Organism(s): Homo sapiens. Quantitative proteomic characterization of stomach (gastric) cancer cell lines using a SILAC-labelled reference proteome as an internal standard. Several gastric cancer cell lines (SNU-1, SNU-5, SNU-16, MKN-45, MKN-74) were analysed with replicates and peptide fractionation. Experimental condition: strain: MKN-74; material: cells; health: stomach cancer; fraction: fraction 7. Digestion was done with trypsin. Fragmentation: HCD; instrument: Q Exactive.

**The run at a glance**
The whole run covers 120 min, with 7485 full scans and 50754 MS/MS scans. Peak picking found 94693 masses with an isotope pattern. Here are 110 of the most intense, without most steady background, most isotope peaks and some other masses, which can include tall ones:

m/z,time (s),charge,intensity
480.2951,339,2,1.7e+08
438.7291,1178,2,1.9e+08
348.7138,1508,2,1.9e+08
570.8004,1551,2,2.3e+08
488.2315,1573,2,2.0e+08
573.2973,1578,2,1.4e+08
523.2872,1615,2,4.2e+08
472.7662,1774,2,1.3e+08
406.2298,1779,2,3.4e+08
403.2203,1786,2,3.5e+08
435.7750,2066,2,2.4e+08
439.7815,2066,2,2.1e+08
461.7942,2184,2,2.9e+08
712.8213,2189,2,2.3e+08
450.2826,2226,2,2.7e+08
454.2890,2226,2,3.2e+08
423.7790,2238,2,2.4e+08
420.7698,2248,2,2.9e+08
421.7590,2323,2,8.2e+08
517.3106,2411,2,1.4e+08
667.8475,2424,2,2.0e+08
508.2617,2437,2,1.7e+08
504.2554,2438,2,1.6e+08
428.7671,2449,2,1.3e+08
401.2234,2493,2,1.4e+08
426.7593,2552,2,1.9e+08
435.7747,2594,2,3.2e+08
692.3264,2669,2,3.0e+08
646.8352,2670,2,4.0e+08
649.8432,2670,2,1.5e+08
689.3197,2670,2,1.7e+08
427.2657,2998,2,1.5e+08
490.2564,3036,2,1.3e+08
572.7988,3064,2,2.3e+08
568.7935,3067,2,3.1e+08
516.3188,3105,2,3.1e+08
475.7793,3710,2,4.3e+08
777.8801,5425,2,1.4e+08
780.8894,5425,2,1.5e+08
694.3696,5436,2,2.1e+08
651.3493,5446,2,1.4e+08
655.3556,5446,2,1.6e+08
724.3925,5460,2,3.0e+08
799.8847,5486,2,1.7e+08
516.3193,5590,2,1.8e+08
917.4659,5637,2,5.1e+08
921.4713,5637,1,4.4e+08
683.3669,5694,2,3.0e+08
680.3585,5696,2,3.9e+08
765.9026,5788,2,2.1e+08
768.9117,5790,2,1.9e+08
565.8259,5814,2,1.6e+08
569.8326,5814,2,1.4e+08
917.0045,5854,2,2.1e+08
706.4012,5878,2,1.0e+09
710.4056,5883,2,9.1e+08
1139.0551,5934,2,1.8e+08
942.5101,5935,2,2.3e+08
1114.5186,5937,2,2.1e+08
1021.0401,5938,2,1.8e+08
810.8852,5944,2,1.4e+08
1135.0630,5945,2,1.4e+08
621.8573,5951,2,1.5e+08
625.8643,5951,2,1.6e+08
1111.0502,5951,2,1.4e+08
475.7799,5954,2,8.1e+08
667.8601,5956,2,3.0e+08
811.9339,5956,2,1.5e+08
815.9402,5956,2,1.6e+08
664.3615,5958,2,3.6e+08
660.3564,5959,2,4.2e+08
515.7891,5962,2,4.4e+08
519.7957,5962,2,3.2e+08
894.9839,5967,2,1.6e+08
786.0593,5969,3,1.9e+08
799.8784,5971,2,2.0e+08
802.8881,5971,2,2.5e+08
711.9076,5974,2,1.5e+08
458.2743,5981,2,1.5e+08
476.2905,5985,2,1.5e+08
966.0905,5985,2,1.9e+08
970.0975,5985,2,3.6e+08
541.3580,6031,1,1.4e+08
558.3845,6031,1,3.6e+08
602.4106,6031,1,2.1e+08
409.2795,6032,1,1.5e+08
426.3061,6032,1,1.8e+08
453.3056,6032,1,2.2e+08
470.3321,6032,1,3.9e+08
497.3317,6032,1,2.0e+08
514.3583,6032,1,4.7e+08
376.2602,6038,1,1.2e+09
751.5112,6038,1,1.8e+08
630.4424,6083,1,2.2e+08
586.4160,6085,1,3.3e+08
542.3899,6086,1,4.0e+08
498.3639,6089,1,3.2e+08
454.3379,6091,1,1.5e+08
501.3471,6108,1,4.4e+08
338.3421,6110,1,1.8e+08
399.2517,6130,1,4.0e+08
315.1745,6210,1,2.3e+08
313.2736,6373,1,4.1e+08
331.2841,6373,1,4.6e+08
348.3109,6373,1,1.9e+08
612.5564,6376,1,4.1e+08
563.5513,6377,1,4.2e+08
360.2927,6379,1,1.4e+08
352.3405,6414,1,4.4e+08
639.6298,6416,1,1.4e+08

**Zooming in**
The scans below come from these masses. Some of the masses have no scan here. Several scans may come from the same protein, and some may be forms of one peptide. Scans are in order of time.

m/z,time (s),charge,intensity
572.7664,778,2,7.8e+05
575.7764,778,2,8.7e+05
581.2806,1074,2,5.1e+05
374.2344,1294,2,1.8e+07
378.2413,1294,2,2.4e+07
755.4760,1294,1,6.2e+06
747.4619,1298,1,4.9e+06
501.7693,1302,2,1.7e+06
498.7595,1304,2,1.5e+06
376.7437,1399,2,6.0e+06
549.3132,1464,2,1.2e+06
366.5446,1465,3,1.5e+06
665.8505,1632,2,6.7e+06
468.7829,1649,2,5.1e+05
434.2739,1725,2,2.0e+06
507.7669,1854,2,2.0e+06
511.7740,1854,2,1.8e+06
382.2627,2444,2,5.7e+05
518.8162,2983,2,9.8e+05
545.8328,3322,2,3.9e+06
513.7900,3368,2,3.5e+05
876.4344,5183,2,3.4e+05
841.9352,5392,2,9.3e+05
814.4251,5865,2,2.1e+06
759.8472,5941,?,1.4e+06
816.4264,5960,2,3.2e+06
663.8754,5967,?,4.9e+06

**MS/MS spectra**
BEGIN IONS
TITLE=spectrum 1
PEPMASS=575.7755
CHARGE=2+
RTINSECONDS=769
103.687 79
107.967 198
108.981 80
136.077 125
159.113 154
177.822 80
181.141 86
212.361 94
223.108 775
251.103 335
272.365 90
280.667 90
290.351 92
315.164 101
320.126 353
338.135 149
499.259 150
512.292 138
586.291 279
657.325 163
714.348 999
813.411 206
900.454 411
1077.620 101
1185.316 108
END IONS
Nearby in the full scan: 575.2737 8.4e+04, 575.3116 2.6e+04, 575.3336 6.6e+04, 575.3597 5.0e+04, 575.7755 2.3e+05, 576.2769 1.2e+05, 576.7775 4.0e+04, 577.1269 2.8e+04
Rank 1: SYSVGASGSSSR(+6.02)
Confidence: high, 99%
Protein: Cleavage and polyadenylation specificity factor subunit 7 (CPSF7, Q8N684)
Identified fragments: y1 at 181.14 | y5 at 499.26 | y6 at 586.29 | y7 at 657.33 | y8 at 714.35 | y9 at 813.41 | y10 at 900.45 | b2 at 251.10 | b3 at 338.14 | b3-H2O at 320.13 | a2 at 223.11 | int SVGA at 315.16 | Imm-Y at 136.08

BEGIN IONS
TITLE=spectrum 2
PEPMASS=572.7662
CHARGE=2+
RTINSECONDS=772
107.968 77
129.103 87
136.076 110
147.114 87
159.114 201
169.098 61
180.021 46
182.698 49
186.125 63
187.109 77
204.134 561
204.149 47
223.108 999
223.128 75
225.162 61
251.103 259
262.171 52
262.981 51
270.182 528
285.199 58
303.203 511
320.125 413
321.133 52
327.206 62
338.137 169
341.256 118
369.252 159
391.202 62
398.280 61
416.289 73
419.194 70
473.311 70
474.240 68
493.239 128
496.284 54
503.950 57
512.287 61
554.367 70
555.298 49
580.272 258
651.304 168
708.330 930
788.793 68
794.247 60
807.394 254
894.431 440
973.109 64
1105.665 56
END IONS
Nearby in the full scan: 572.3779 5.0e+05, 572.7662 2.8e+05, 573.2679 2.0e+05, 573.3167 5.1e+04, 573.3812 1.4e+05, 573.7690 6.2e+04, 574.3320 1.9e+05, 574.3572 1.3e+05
Relative to scan 1, this peptide measures about 6.02 Da lighter. The peaks in common include that scan's b2 and b3. Shifted by that mass: scan 1's y5 to 493.24, y6 to 580.27, y7 to 651.30, y8 to 708.33, y9 to 807.39.
Rank 1: SYSVGASGSSSR
Confidence: high, 99%
Protein: Cleavage and polyadenylation specificity factor subunit 7 (CPSF7, Q8N684)
Identified fragments: y5 at 493.24 | y6 at 580.27 | y7 at 651.30 | y8 at 708.33 | y9 at 807.39 | y10 at 894.43 | b2 at 251.10 | b3 at 338.14 | b3-H2O at 320.13 | b4-H2O at 419.19 | a2 at 223.11 | int SV-CO at 159.11 | int SV-H2O at 169.10 | int SV at 187.11 | Imm-Y at 136.08

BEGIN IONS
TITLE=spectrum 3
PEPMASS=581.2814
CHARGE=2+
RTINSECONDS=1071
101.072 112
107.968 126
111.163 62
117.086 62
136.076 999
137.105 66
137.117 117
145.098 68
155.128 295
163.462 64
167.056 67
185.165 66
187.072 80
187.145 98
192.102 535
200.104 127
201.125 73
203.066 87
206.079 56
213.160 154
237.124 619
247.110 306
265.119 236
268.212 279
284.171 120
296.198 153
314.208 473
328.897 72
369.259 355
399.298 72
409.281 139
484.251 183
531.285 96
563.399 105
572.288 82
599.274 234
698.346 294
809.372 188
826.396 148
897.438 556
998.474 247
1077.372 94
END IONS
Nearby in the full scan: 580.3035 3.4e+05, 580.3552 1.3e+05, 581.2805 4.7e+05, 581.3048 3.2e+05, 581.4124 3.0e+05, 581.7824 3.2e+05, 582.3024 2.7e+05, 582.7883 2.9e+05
Rank 1: YTAQVDAEEK(+8.01)
Confidence: high, 99%
Protein: ATP synthase peripheral stalk subunit d, mitochondrial (ATP5PD, O75947)
Identified fragments: y1 at 155.13 | y2 at 284.17 | y4 at 484.25 | y5 at 599.27 | y6 at 698.35 | y7 at 826.40 | y8 at 897.44 | y9 at 998.47 | b2 at 265.12 | y1-H2O at 137.12 | y7-NH3 at 809.37 | b2-H2O at 247.11 | a2 at 237.12 | int DA at 187.07 | int AQ at 200.10 | Imm-Q at 101.07 | Imm-Y at 136.08

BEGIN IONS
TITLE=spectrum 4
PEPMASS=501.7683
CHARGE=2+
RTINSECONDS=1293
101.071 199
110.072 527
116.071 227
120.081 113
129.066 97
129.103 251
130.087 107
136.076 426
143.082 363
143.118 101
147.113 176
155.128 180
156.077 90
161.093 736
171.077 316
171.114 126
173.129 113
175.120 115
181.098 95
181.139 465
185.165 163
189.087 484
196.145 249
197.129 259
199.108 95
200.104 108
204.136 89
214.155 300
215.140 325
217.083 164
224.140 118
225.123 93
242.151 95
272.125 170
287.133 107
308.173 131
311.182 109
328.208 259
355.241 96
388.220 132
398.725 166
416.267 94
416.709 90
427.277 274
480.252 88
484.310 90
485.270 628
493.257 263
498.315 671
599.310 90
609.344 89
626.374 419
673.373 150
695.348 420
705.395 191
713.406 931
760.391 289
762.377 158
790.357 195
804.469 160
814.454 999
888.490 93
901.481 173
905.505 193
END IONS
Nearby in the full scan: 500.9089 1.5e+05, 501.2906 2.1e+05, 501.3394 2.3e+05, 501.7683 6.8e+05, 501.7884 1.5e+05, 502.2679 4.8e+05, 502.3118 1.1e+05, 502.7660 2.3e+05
Rank 1: TSTSQAVFR(+6.02)
Confidence: high, 99%
Protein: Aspartate--tRNA ligase, cytoplasmic (DARS1, P14868)
Identified fragments: y1 at 181.14 | y2 at 328.21 | y3 at 427.28 | y4 at 498.32 | y5 at 626.37 | y6 at 713.41 | y7 at 814.45 | y8 at 901.48 | b2 at 189.09 | y2-NH3 at 311.18 | y5-NH3 at 609.34 | y7-H2O++ at 398.73 | b2-H2O at 171.08 | b3-H2O at 272.13 | a2 at 161.09 | parent-NH3++ at 493.26 | int AV-CO at 143.12 | int AV at 171.11 | int QA at 200.10 | int SQA at 287.13 | Imm-Q at 101.07 | Imm-F at 120.08

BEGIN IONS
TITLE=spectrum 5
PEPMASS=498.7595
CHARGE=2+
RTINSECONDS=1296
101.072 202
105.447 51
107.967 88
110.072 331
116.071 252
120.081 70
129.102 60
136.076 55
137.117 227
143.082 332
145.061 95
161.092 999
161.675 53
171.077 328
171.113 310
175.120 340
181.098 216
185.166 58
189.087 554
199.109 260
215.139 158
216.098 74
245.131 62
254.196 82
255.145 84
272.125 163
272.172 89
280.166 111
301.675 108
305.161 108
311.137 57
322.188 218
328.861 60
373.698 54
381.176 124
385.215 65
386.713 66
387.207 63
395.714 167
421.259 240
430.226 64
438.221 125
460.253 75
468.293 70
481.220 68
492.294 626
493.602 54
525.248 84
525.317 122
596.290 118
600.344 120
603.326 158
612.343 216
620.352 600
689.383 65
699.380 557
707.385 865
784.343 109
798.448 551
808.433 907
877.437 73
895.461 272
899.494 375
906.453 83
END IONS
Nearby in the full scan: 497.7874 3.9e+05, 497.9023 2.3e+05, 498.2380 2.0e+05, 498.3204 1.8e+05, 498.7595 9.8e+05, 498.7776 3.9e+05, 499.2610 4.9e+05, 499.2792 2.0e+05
Compared with scan 4, this peptide measures about 6.02 Da lighter. Shared peaks include scan 4's b2. Moved by the same mass: scan 4's y1 to 175.12, y2 to 322.19, y3 to 421.26, y4 to 492.29, y5 to 620.35.
Rank 1: TSTSQAVFR
Confidence: high, 99%
Protein: Aspartate--tRNA ligase, cytoplasmic (DARS1, P14868)
Identified fragments: y1 at 175.12 | y2 at 322.19 | y3 at 421.26 | y4 at 492.29 | y5 at 620.35 | y6 at 707.39 | y7 at 808.43 | y8 at 895.46 | b2 at 189.09 | y2-NH3 at 305.16 | y5-NH3 at 603.33 | y7-H2O++ at 395.71 | b2-H2O at 171.08 | b3-H2O at 272.13 | a2 at 161.09 | int AV at 171.11 | int SQ at 216.10 | Imm-Q at 101.07 | Imm-F at 120.08

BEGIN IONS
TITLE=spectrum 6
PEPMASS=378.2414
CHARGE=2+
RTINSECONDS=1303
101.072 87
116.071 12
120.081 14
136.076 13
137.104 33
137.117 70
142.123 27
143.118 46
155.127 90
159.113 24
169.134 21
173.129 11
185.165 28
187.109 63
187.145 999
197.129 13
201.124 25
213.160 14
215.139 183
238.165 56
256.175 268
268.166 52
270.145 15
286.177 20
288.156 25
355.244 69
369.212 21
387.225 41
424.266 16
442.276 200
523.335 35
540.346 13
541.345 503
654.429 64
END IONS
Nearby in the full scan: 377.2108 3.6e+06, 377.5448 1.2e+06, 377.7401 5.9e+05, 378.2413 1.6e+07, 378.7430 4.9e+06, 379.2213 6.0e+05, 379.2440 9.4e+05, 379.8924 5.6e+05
Rank 1: TLVSVTK(+8.01)
Confidence: high, 99%
Protein: Heat shock protein HSP 90-alpha (HSP90AA1, P07900) (or a close relative)
Identified fragments: y1 at 155.13 | y2 at 256.18 | y3 at 355.24 | y4 at 442.28 | y5 at 541.35 | y6 at 654.43 | b2 at 215.14 | y1-H2O at 137.12 | y2-H2O at 238.17 | y4-H2O at 424.27 | y5-H2O at 523.34 | b2-H2O at 197.13 | a2 at 187.15 | int VS-CO at 159.11 | int VT-CO at 173.13 | int LV-CO at 185.17 | int VS at 187.11 | int VT at 201.12 | int LV at 213.16 | int VSV-H2O at 268.17 | int SVT-H2O at 270.15 | int VSV at 286.18 | int SVT at 288.16 | int VSVT at 387.23

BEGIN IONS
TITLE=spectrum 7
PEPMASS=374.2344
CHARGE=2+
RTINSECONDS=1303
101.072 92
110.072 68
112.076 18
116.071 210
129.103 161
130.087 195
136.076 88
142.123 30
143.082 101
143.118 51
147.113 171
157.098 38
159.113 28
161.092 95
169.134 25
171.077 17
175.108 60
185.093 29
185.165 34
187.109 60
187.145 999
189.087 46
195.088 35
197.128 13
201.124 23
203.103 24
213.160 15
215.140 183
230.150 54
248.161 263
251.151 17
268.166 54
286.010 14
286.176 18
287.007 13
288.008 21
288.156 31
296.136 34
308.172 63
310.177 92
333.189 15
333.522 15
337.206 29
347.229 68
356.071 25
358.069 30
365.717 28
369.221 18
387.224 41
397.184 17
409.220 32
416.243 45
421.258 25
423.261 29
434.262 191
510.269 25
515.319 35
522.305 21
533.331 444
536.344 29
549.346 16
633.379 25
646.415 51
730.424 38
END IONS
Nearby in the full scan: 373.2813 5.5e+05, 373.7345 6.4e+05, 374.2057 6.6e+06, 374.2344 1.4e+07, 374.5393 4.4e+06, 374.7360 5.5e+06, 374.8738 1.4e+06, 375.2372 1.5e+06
Relative to scan 6, the neutral mass is about 8.01 Da lighter. Shared peaks include that scan's b2. Moved by the same mass: that scan's y1 to 147.11, y2 to 248.16, y3 to 347.23, y4 to 434.26, y5 to 533.33.
Rank 1: TLVSVTK
Confidence: high, 99%
Protein: Heat shock protein HSP 90-alpha (HSP90AA1, P07900) (or a close relative)
Identified fragments: y1 at 147.11 | y2 at 248.16 | y3 at 347.23 | y4 at 434.26 | y5 at 533.33 | y6 at 646.42 | b2 at 215.14 | y1-H2O at 129.10 | y1-NH3 at 130.09 | y2-H2O at 230.15 | y5-H2O at 515.32 | b2-H2O at 197.13 | a2 at 187.15 | int VS-CO at 159.11 | int LV-CO at 185.17 | int VS at 187.11 | int VT at 201.12 | int LV at 213.16 | int VSV-H2O at 268.17 | int VSV at 286.18 | int SVT at 288.16 | int VSVT at 387.22

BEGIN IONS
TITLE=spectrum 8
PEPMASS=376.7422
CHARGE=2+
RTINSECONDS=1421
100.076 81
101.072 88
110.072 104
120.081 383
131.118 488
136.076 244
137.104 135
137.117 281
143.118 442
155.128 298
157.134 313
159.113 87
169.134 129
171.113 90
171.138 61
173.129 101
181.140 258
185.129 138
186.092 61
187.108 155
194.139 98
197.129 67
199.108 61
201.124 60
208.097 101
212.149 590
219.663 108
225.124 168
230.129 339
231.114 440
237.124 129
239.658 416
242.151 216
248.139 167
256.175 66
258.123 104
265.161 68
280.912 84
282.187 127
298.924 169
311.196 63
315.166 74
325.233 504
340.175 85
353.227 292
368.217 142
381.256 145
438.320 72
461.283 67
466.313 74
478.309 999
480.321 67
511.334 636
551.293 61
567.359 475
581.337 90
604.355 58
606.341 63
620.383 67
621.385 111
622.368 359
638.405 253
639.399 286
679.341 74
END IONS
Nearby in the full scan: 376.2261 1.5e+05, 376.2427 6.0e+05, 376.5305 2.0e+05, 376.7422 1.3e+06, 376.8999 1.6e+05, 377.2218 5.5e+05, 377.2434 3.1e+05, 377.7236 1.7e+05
Rank 1: LQSVLGK(+8.01)
Confidence: high, 99%
Protein: Dynactin subunit 2 (DCTN2, Q13561)
Identified fragments: y1 at 155.13 | y2 at 212.15 | y3 at 325.23 | y5 at 511.33 | y6 at 639.40 | b2 at 242.15 | y1-H2O at 137.12 | y2-H2O at 194.14 | y6-H2O at 621.39 | y6-NH3 at 622.37 | y6-H2O++ at 311.20 | b2-NH3 at 225.12 | b6-NH3 at 581.34 | int QSV at 315.17 | Imm-Q at 101.07

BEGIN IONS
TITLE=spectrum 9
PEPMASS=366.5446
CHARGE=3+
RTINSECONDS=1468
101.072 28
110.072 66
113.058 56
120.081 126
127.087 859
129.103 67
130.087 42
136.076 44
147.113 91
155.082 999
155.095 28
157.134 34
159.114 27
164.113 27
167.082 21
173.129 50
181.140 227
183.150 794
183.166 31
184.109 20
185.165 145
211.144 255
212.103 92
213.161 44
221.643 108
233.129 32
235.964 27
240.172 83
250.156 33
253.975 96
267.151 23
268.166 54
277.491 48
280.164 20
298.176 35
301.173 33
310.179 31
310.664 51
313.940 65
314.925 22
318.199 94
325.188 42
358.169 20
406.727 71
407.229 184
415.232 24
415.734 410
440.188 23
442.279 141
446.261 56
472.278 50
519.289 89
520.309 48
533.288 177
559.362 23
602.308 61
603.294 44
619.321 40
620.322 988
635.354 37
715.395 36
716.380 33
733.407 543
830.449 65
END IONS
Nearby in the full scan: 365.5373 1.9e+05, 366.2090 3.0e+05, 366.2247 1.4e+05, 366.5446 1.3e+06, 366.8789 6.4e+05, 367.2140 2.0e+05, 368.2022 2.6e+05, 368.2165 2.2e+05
Rank 1: GPLPLSSQHR(+6.02)
Confidence: high, 99%
Protein: Matrin-3 (MATR3, P43243)
Identified fragments: y1 at 181.14 | y2 at 318.20 | y3 at 446.26 | y4 at 533.29 | y4++ at 267.15 | y5 at 620.32 | y5++ at 310.66 | y6 at 733.41 | y7++ at 415.73 | y7+++ at 277.49 | y8++ at 472.28 | b2 at 155.08 | b3 at 268.17 | y1-NH3 at 164.11 | y2-NH3 at 301.17 | y5-H2O at 602.31 | y5-NH3 at 603.29 | y6-H2O at 715.40 | y6-NH3 at 716.38 | y7-H2O++ at 406.73 | b3-H2O at 250.16 | a2 at 127.09 | a3 at 240.17 | int PL-CO at 183.15 | int PL at 211.14 | int PLS-H2O at 280.16 | int PLS at 298.18 | int SSQH at 440.19 | Imm-Q at 101.07 | Imm-H at 110.07

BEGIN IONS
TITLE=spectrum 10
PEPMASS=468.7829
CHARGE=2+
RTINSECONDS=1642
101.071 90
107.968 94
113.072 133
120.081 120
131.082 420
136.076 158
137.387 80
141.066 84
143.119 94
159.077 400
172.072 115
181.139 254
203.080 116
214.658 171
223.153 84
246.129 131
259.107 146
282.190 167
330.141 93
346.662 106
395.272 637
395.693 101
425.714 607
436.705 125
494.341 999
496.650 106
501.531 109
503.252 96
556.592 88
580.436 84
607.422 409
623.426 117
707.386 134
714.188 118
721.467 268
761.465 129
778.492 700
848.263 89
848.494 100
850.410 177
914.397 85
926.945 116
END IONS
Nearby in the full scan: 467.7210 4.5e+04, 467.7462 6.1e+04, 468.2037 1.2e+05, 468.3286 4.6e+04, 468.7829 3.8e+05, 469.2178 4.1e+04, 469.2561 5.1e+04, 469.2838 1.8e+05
Rank 1: ASGNLVITR(+6.02)
Confidence: high, 99%
Protein: Structural maintenance of chromosomes protein 5 (SMC5, Q8IY18)
Identified fragments: y1 at 181.14 | y2 at 282.19 | y3 at 395.27 | y4 at 494.34 | y5 at 607.42 | y6 at 721.47 | y7 at 778.49 | b2 at 159.08 | b4 at 330.14 | y7-NH3 at 761.47 | y8-NH3 at 848.49 | b2-H2O at 141.07 | a2 at 131.08 | int GN at 172.07 | int SGN at 259.11

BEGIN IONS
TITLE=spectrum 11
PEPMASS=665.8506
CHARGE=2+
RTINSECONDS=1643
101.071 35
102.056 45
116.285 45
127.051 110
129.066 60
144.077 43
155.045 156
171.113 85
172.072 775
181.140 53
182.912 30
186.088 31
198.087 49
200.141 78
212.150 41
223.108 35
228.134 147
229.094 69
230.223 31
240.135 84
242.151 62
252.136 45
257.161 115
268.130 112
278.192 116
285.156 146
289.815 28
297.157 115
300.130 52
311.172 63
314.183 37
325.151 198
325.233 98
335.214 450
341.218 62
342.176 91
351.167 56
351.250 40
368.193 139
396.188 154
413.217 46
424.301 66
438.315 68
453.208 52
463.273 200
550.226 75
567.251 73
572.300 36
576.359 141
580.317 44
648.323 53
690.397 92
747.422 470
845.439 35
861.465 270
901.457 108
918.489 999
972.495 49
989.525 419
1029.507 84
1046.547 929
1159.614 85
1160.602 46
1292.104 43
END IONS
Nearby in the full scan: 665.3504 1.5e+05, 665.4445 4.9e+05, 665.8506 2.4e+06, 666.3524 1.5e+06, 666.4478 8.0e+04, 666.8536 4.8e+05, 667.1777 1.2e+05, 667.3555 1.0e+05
Rank 1: GNLGAGNGNLQGPR(+6.02)
Confidence: high, 99%
Protein: Matrin-3 (MATR3, P43243)
Identified fragments: y1 at 181.14 | y2 at 278.19 | y3 at 335.21 | y4 at 463.27 | y5 at 576.36 | y6 at 690.40 | y7 at 747.42 | y8 at 861.47 | y9 at 918.49 | y10 at 989.53 | y11 at 1046.55 | y12++ at 580.32 | b2 at 172.07 | b3 at 285.16 | b4 at 342.18 | b5 at 413.22 | y9-NH3 at 901.46 | y10-NH3 at 972.50 | y11-NH3 at 1029.51 | b2-NH3 at 155.05 | b3-NH3 at 268.13 | b4-NH3 at 325.15 | b5-NH3 at 396.19 | b6-NH3 at 453.21 | b7-NH3 at 567.25 | a2 at 144.08 | a3 at 257.16 | a4 at 314.18 | int GA at 129.07 | int LG at 171.11 | int QG at 186.09 | int NL-CO at 200.14 | int NL at 228.13 | int GNG at 229.09 | int LQ at 242.15 | int GAGN at 300.13 | Imm-Q at 101.07

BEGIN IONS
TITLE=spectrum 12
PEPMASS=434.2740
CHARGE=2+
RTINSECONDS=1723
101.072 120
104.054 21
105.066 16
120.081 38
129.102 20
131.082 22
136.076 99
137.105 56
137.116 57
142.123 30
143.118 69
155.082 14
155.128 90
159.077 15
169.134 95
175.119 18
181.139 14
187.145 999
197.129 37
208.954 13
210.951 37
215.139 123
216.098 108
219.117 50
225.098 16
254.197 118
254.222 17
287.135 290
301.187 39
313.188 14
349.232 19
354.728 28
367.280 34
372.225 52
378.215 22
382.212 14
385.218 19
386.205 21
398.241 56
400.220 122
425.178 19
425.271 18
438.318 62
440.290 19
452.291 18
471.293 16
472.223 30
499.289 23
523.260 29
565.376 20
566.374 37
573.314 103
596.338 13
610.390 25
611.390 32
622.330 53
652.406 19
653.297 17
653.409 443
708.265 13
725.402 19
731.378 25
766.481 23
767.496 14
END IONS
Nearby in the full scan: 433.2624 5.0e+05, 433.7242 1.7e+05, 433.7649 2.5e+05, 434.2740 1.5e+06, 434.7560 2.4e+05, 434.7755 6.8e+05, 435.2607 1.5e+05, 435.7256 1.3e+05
Rank 1: TLSQAIVK(+8.01)
Confidence: high, 99%
Protein: U2 snRNP-associated SURP motif-containing protein (U2SURP, O15042)
Identified fragments: y1 at 155.13 | y2 at 254.20 | y3 at 367.28 | y4 at 438.32 | y5 at 566.37 | y6 at 653.41 | y7 at 766.48 | b2 at 215.14 | y1-H2O at 137.12 | b2-H2O at 197.13 | b6-H2O at 596.34 | a2 at 187.15 | parent-H2O++ at 425.27 | int SQ at 216.10 | int SQA at 287.14 | int QAI at 313.19 | int LSQA at 400.22 | Imm-Q at 101.07

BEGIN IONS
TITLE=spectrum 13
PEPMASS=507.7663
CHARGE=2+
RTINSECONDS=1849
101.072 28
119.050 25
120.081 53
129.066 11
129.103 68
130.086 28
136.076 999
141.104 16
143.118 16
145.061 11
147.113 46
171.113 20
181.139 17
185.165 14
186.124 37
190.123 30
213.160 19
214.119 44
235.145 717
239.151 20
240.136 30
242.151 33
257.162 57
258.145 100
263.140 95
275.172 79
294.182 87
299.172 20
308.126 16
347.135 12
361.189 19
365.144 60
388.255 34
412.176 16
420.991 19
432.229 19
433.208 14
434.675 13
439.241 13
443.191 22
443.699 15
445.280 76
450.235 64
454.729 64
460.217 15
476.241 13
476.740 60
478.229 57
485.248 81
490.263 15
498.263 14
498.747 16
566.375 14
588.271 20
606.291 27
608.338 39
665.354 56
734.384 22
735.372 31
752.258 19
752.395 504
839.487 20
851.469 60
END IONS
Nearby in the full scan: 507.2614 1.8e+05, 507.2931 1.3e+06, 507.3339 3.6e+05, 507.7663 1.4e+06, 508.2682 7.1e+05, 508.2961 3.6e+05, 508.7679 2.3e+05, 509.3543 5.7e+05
Rank 1: YVSGYGLQK
Confidence: high, 99%
Protein: GPI-anchor transamidase component PIGT (PIGT, Q969N2)
Identified fragments: y1 at 147.11 | y2 at 275.17 | y3 at 388.26 | y4 at 445.28 | y5 at 608.34 | y6 at 665.35 | y7 at 752.40 | y8 at 851.47 | b2 at 263.14 | y1-H2O at 129.10 | y1-NH3 at 130.09 | y2-H2O at 257.16 | y2-NH3 at 258.15 | y7-H2O at 734.38 | y7-NH3 at 735.37 | a2 at 235.15 | int GL-CO at 143.12 | int SG at 145.06 | int GL at 171.11 | int LQ at 242.15 | int GLQ at 299.17 | int SGY at 308.13 | int SGYG at 365.14 | Imm-Q at 101.07 | Imm-Y at 136.08

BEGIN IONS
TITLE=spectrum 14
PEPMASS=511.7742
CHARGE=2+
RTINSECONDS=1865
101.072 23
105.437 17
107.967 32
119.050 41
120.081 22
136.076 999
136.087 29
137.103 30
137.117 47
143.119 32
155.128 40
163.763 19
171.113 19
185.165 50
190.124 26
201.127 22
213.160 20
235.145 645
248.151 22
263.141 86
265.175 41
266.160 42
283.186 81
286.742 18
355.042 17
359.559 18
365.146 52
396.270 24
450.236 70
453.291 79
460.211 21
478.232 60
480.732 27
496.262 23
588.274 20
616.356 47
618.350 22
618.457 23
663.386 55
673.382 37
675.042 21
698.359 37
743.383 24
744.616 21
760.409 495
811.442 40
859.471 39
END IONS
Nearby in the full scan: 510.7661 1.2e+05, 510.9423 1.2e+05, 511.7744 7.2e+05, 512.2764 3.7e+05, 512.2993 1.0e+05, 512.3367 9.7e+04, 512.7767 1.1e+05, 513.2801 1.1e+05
Compared with scan 13, this peptide measures about 8.02 Da heavier. Recurring here: scan 13's b2. Moved by the same mass: that scan's y1 to 155.13, y2 to 283.19, y3 to 396.27, y4 to 453.29, y5 to 616.36.
Rank 1: YVSGYGLQK(+8.01)
Confidence: high, 99%
Protein: GPI-anchor transamidase component PIGT (PIGT, Q969N2)
Identified fragments: y1 at 155.13 | y2 at 283.19 | y3 at 396.27 | y4 at 453.29 | y5 at 616.36 | y6 at 673.38 | y7 at 760.41 | y8 at 859.47 | b2 at 263.14 | y1-H2O at 137.12 | y2-H2O at 265.18 | y2-NH3 at 266.16 | y7-NH3 at 743.38 | a2 at 235.15 | int GL-CO at 143.12 | int GL at 171.11 | int SGYG at 365.15 | Imm-Q at 101.07 | Imm-Y at 136.08

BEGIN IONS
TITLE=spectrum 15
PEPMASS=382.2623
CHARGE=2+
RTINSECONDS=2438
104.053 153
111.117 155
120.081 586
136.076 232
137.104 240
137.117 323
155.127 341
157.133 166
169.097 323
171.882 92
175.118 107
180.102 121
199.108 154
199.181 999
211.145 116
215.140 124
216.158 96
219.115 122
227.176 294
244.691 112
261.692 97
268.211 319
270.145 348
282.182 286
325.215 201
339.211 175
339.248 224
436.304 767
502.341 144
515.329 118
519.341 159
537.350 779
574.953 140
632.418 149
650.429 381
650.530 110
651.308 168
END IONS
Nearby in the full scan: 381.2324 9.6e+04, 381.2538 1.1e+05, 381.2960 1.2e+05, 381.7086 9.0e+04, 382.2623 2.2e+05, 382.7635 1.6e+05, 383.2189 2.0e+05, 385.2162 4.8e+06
Rank 1: ILTPALK(+8.01)
Confidence: high, 99%
Protein: Selenocysteine-specific elongation factor (EEFSEC, P57772)
Identified fragments: y1 at 155.13 | y2 at 268.21 | y3 at 339.25 | y4 at 436.30 | y5 at 537.35 | y6 at 650.43 | b2 at 227.18 | y1-H2O at 137.12 | y5-H2O at 519.34 | y6-H2O at 632.42 | a2 at 199.18 | int PA at 169.10 | int TP at 199.11 | int LT at 215.14 | int TPA at 270.15 | int PAL at 282.18

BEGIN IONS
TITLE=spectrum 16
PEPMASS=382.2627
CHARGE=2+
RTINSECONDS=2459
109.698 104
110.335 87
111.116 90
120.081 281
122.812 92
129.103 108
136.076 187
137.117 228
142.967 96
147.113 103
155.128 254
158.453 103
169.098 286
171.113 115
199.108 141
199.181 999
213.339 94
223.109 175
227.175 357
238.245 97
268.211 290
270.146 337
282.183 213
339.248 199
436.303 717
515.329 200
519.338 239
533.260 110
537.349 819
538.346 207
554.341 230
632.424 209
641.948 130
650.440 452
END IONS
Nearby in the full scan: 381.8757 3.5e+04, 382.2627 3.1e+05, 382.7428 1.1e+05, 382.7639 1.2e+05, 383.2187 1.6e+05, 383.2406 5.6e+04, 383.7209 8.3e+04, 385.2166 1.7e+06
Same precursor as scan 15 and at about the same time. Recurring here: that scan's b2, y1, y2, y3, y4, y5 and y6.
Rank 1: ILTPALK(+8.01)
Confidence: high, 99%
Protein: Selenocysteine-specific elongation factor (EEFSEC, P57772)
Identified fragments: y1 at 155.13 | y2 at 268.21 | y3 at 339.25 | y4 at 436.30 | y5 at 537.35 | y6 at 650.44 | b2 at 227.18 | y1-H2O at 137.12 | y5-H2O at 519.34 | y6-H2O at 632.42 | a2 at 199.18 | int PA at 169.10 | int TP-CO at 171.11 | int TP at 199.11 | int TPA at 270.15 | int PAL at 282.18

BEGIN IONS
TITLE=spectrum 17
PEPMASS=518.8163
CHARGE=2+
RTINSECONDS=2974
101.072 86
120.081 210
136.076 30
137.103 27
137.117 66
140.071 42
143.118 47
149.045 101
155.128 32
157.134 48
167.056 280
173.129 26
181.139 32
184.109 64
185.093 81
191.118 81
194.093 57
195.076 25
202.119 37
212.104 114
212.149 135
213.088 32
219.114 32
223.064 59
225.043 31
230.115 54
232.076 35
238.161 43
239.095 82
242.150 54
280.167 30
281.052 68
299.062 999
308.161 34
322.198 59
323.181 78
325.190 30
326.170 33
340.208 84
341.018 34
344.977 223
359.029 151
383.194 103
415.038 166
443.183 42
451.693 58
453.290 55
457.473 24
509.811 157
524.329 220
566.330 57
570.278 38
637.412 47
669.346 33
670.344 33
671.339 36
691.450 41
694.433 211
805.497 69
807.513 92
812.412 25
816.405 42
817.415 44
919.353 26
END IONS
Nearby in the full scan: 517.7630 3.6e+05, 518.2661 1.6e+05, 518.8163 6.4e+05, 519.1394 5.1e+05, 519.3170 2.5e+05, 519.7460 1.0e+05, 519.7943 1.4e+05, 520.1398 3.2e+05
Rank 1: QTIGLALQGK(+8.01)
Confidence: high, 99%
Protein: Probable ATP-dependent RNA helicase DDX10 (DDX10, Q13206)
Identified fragments: y1 at 155.13 | y2 at 212.15 | y3 at 340.21 | y4 at 453.29 | y5 at 524.33 | y6 at 637.41 | y7 at 694.43 | y8 at 807.51 | b2 at 230.12 | y1-H2O at 137.12 | y3-H2O at 322.20 | y3-NH3 at 323.18 | b2-H2O at 212.10 | b2-NH3 at 213.09 | b3-H2O at 325.19 | b3-NH3 at 326.17 | b4-NH3 at 383.19 | b6-H2O at 566.33 | a1 at 101.07 | a2 at 202.12 | parent-H2O++ at 509.81 | int GLA at 242.15

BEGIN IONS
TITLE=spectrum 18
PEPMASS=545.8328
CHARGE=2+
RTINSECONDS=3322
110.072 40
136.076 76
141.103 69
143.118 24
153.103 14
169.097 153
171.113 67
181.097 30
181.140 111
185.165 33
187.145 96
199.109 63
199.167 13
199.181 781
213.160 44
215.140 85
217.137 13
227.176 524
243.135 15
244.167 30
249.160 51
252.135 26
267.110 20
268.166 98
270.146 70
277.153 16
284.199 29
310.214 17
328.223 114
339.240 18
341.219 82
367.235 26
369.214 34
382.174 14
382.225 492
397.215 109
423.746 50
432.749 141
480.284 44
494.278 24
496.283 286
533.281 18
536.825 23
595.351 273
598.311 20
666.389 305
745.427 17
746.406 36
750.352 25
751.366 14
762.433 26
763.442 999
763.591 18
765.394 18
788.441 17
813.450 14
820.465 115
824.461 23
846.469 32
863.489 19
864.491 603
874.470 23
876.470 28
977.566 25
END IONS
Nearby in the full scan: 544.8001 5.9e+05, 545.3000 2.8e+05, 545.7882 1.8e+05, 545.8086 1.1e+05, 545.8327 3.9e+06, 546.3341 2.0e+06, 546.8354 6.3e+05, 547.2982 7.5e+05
Rank 1: LITPAVVSER(+6.02)
Confidence: high, 99%
Protein: Small ribosomal subunit protein eS25 (RPS25, P62851)
Identified fragments: y1 at 181.14 | y3 at 397.22 | y4 at 496.28 | y5 at 595.35 | y6 at 666.39 | y7 at 763.44 | y7++ at 382.23 | y8 at 864.49 | y8++ at 432.75 | y9 at 977.57 | b2 at 227.18 | b3 at 328.22 | y7-H2O at 745.43 | y8-H2O++ at 423.75 | y9-H2O++ at 480.28 | b3-H2O at 310.21 | a2 at 199.18 | parent-H2O++ at 536.83 | int PA-CO at 141.10 | int AV-CO at 143.12 | int PA at 169.10 | int AV at 171.11 | int TP-H2O at 181.10 | int IT-CO at 187.15 | int TP at 199.11 | int IT at 215.14 | int TPA-H2O at 252.14 | int PAV at 268.17 | int TPA at 270.15 | int PAVV at 367.24 | int TPAV at 369.21

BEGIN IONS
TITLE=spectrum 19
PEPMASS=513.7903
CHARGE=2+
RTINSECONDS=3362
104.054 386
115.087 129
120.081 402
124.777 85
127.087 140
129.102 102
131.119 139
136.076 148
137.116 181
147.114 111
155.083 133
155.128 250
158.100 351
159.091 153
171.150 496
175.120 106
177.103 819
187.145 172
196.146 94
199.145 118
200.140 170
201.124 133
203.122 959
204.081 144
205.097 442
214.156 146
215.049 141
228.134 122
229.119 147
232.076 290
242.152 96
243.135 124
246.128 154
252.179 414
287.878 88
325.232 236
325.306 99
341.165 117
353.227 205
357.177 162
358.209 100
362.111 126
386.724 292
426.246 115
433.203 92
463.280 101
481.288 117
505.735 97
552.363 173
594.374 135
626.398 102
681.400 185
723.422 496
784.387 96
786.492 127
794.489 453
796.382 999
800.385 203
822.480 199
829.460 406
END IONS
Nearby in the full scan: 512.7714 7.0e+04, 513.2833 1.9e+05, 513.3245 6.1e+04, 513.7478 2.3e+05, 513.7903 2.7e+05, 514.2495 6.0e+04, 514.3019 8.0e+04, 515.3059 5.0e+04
Rank 1: GFVEIQTPK(+8.01)
Confidence: high, 99%
Protein: Aspartate--tRNA ligase, cytoplasmic (DARS1, P14868)
Identified fragments: y1 at 155.13 | y2 at 252.18 | y3 at 353.23 | y4 at 481.29 | y5 at 594.37 | y6 at 723.42 | y7 at 822.48 | b2 at 205.10 | b4 at 433.20 | y1-H2O at 137.12 | y4-H2O at 463.28 | a2 at 177.10 | Imm-F at 120.08

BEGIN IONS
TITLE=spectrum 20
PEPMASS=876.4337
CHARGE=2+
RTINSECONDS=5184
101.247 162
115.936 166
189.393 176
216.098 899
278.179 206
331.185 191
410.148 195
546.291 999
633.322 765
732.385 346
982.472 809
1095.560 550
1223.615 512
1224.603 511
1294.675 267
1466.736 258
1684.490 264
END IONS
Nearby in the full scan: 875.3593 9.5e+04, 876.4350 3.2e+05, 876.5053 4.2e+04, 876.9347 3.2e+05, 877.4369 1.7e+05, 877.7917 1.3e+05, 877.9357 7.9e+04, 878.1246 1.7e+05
Rank 1: SQANGAGALSYVSPNTSK
Confidence: fairly high, 90%
Protein: Poly(A)-specific ribonuclease PARN (PARN, O95453)
Identified fragments: y5 at 546.29 | y6 at 633.32 | y7 at 732.39 | y9 at 982.47 | y10 at 1095.56 | y12 at 1223.62 | y13 at 1294.68 | b2 at 216.10

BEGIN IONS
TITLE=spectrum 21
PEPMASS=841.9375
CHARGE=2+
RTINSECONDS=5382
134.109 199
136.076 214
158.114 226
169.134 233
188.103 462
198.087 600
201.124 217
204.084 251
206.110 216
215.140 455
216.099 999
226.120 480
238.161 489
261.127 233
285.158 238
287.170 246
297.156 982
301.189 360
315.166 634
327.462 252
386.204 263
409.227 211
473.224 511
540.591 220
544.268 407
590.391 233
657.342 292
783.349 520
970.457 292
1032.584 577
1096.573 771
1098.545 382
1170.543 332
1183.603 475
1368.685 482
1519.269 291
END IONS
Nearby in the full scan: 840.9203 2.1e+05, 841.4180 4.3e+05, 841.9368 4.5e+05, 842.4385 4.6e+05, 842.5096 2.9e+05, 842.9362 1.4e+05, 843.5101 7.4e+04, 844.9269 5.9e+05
Rank 1: NTVANSPQTLLAGM(+15.99)NK(+8.01)
Confidence: high, 99%
Protein: ATP-binding cassette sub-family E member 1 (ABCE1, P61221)
Identified fragments: y4 at 473.22 | y5 at 544.27 | y6 at 657.34 | y10 at 1096.57 | y11 at 1183.60 | y13 at 1368.69 | b2 at 216.10 | b3 at 315.17 | b4 at 386.20 | y4-CH4SO at 409.23 | y10-CH4SO at 1032.58 | b2-H2O at 198.09 | b3-H2O at 297.16 | a2 at 188.10 | a3 at 287.17 | int TV at 201.12 | int TL at 215.14 | int PQ at 226.12

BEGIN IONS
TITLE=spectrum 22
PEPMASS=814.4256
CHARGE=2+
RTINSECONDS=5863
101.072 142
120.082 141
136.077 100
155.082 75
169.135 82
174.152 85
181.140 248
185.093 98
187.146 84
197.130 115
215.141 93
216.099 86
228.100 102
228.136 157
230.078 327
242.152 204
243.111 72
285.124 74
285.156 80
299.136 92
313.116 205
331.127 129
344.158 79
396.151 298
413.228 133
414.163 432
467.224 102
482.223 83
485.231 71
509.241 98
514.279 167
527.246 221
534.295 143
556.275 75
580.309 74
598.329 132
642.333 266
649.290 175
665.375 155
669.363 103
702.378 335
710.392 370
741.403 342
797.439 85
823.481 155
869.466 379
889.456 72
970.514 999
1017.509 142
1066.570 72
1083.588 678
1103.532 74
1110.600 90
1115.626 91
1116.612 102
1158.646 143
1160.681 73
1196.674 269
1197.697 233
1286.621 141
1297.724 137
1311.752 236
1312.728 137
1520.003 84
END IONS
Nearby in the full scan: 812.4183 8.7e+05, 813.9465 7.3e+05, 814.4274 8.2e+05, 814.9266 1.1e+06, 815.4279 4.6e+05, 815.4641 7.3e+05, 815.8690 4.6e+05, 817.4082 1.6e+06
Rank 1: DNTTLLTQVQTTMR(+6.02)
Confidence: high, 99%
Protein: Dynactin subunit 2 (DCTN2, Q13561)
Identified fragments: y1 at 181.14 | y3 at 413.23 | y4 at 514.28 | y5 at 642.33 | y6 at 741.40 | y7 at 869.47 | y8 at 970.51 | y9 at 1083.59 | y10 at 1196.67 | y11 at 1297.72 | b2 at 230.08 | b3 at 331.13 | y9-NH3 at 1066.57 | b3-H2O at 313.12 | b4-H2O at 414.16 | b5-H2O at 527.25 | int TL-CO at 187.15 | int TL-H2O at 197.13 | int TL at 215.14 | int NT at 216.10 | int QV at 228.14 | Imm-Q at 101.07

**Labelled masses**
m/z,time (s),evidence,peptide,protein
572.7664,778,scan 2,SYSVGASGSSSR,CPSF7
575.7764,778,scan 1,SYSVGASGSSSR(+6.02),CPSF7
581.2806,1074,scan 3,YTAQVDAEEK(+8.01),ATP5PD
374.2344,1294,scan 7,TLVSVTK,HSP90AA1 (or a close relative)
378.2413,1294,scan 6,TLVSVTK(+8.01),HSP90AA1 (or a close relative)
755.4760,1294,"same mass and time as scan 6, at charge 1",TLVSVTK(+8.01),HSP90AA1 (or a close relative)
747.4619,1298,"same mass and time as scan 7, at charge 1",TLVSVTK,HSP90AA1 (or a close relative)
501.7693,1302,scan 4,TSTSQAVFR(+6.02),DARS1
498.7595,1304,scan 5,TSTSQAVFR,DARS1
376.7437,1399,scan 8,LQSVLGK(+8.01),DCTN2
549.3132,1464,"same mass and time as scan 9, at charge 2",GPLPLSSQHR(+6.02),MATR3
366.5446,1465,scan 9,GPLPLSSQHR(+6.02),MATR3
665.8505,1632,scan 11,GNLGAGNGNLQGPR(+6.02),MATR3
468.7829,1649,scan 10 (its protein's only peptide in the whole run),ASGNLVITR(+6.02),SMC5 (rests on one peptide)
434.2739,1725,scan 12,TLSQAIVK(+8.01),U2SURP
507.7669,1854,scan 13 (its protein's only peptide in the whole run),YVSGYGLQK,PIGT (rests on one peptide)
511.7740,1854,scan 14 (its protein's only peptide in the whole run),YVSGYGLQK(+8.01),PIGT (rests on one peptide)
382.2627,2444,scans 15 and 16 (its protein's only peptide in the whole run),ILTPALK(+8.01),EEFSEC (rests on one peptide)
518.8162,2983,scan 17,QTIGLALQGK(+8.01),DDX10
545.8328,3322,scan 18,LITPAVVSER(+6.02),RPS25
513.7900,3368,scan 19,GFVEIQTPK(+8.01),DARS1
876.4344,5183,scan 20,SQANGAGALSYVSPNTSK,PARN
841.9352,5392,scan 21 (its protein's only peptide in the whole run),NTVANSPQTLLAGM(+15.99)NK(+8.01),ABCE1 (rests on one peptide)
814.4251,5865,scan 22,DNTTLLTQVQTTMR(+6.02),DCTN2
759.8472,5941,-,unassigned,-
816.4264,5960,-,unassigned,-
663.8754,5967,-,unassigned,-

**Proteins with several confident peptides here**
- Scans 4, 5 and 19: 2 peptides of Aspartate--tRNA ligase, cytoplasmic (DARS1, P14868). These scans cover residues 189-197 and 214-222 of its 501 residues.
- Scans 8 and 22: 2 peptides of Dynactin subunit 2 (DCTN2, Q13561). These scans cover residues 283-289 and 366-379 of its 401 residues.
- Scans 9 and 11: 2 peptides of Matrin-3 (MATR3, P43243). These scans cover residues 93-102 and 374-387 of its 847 residues.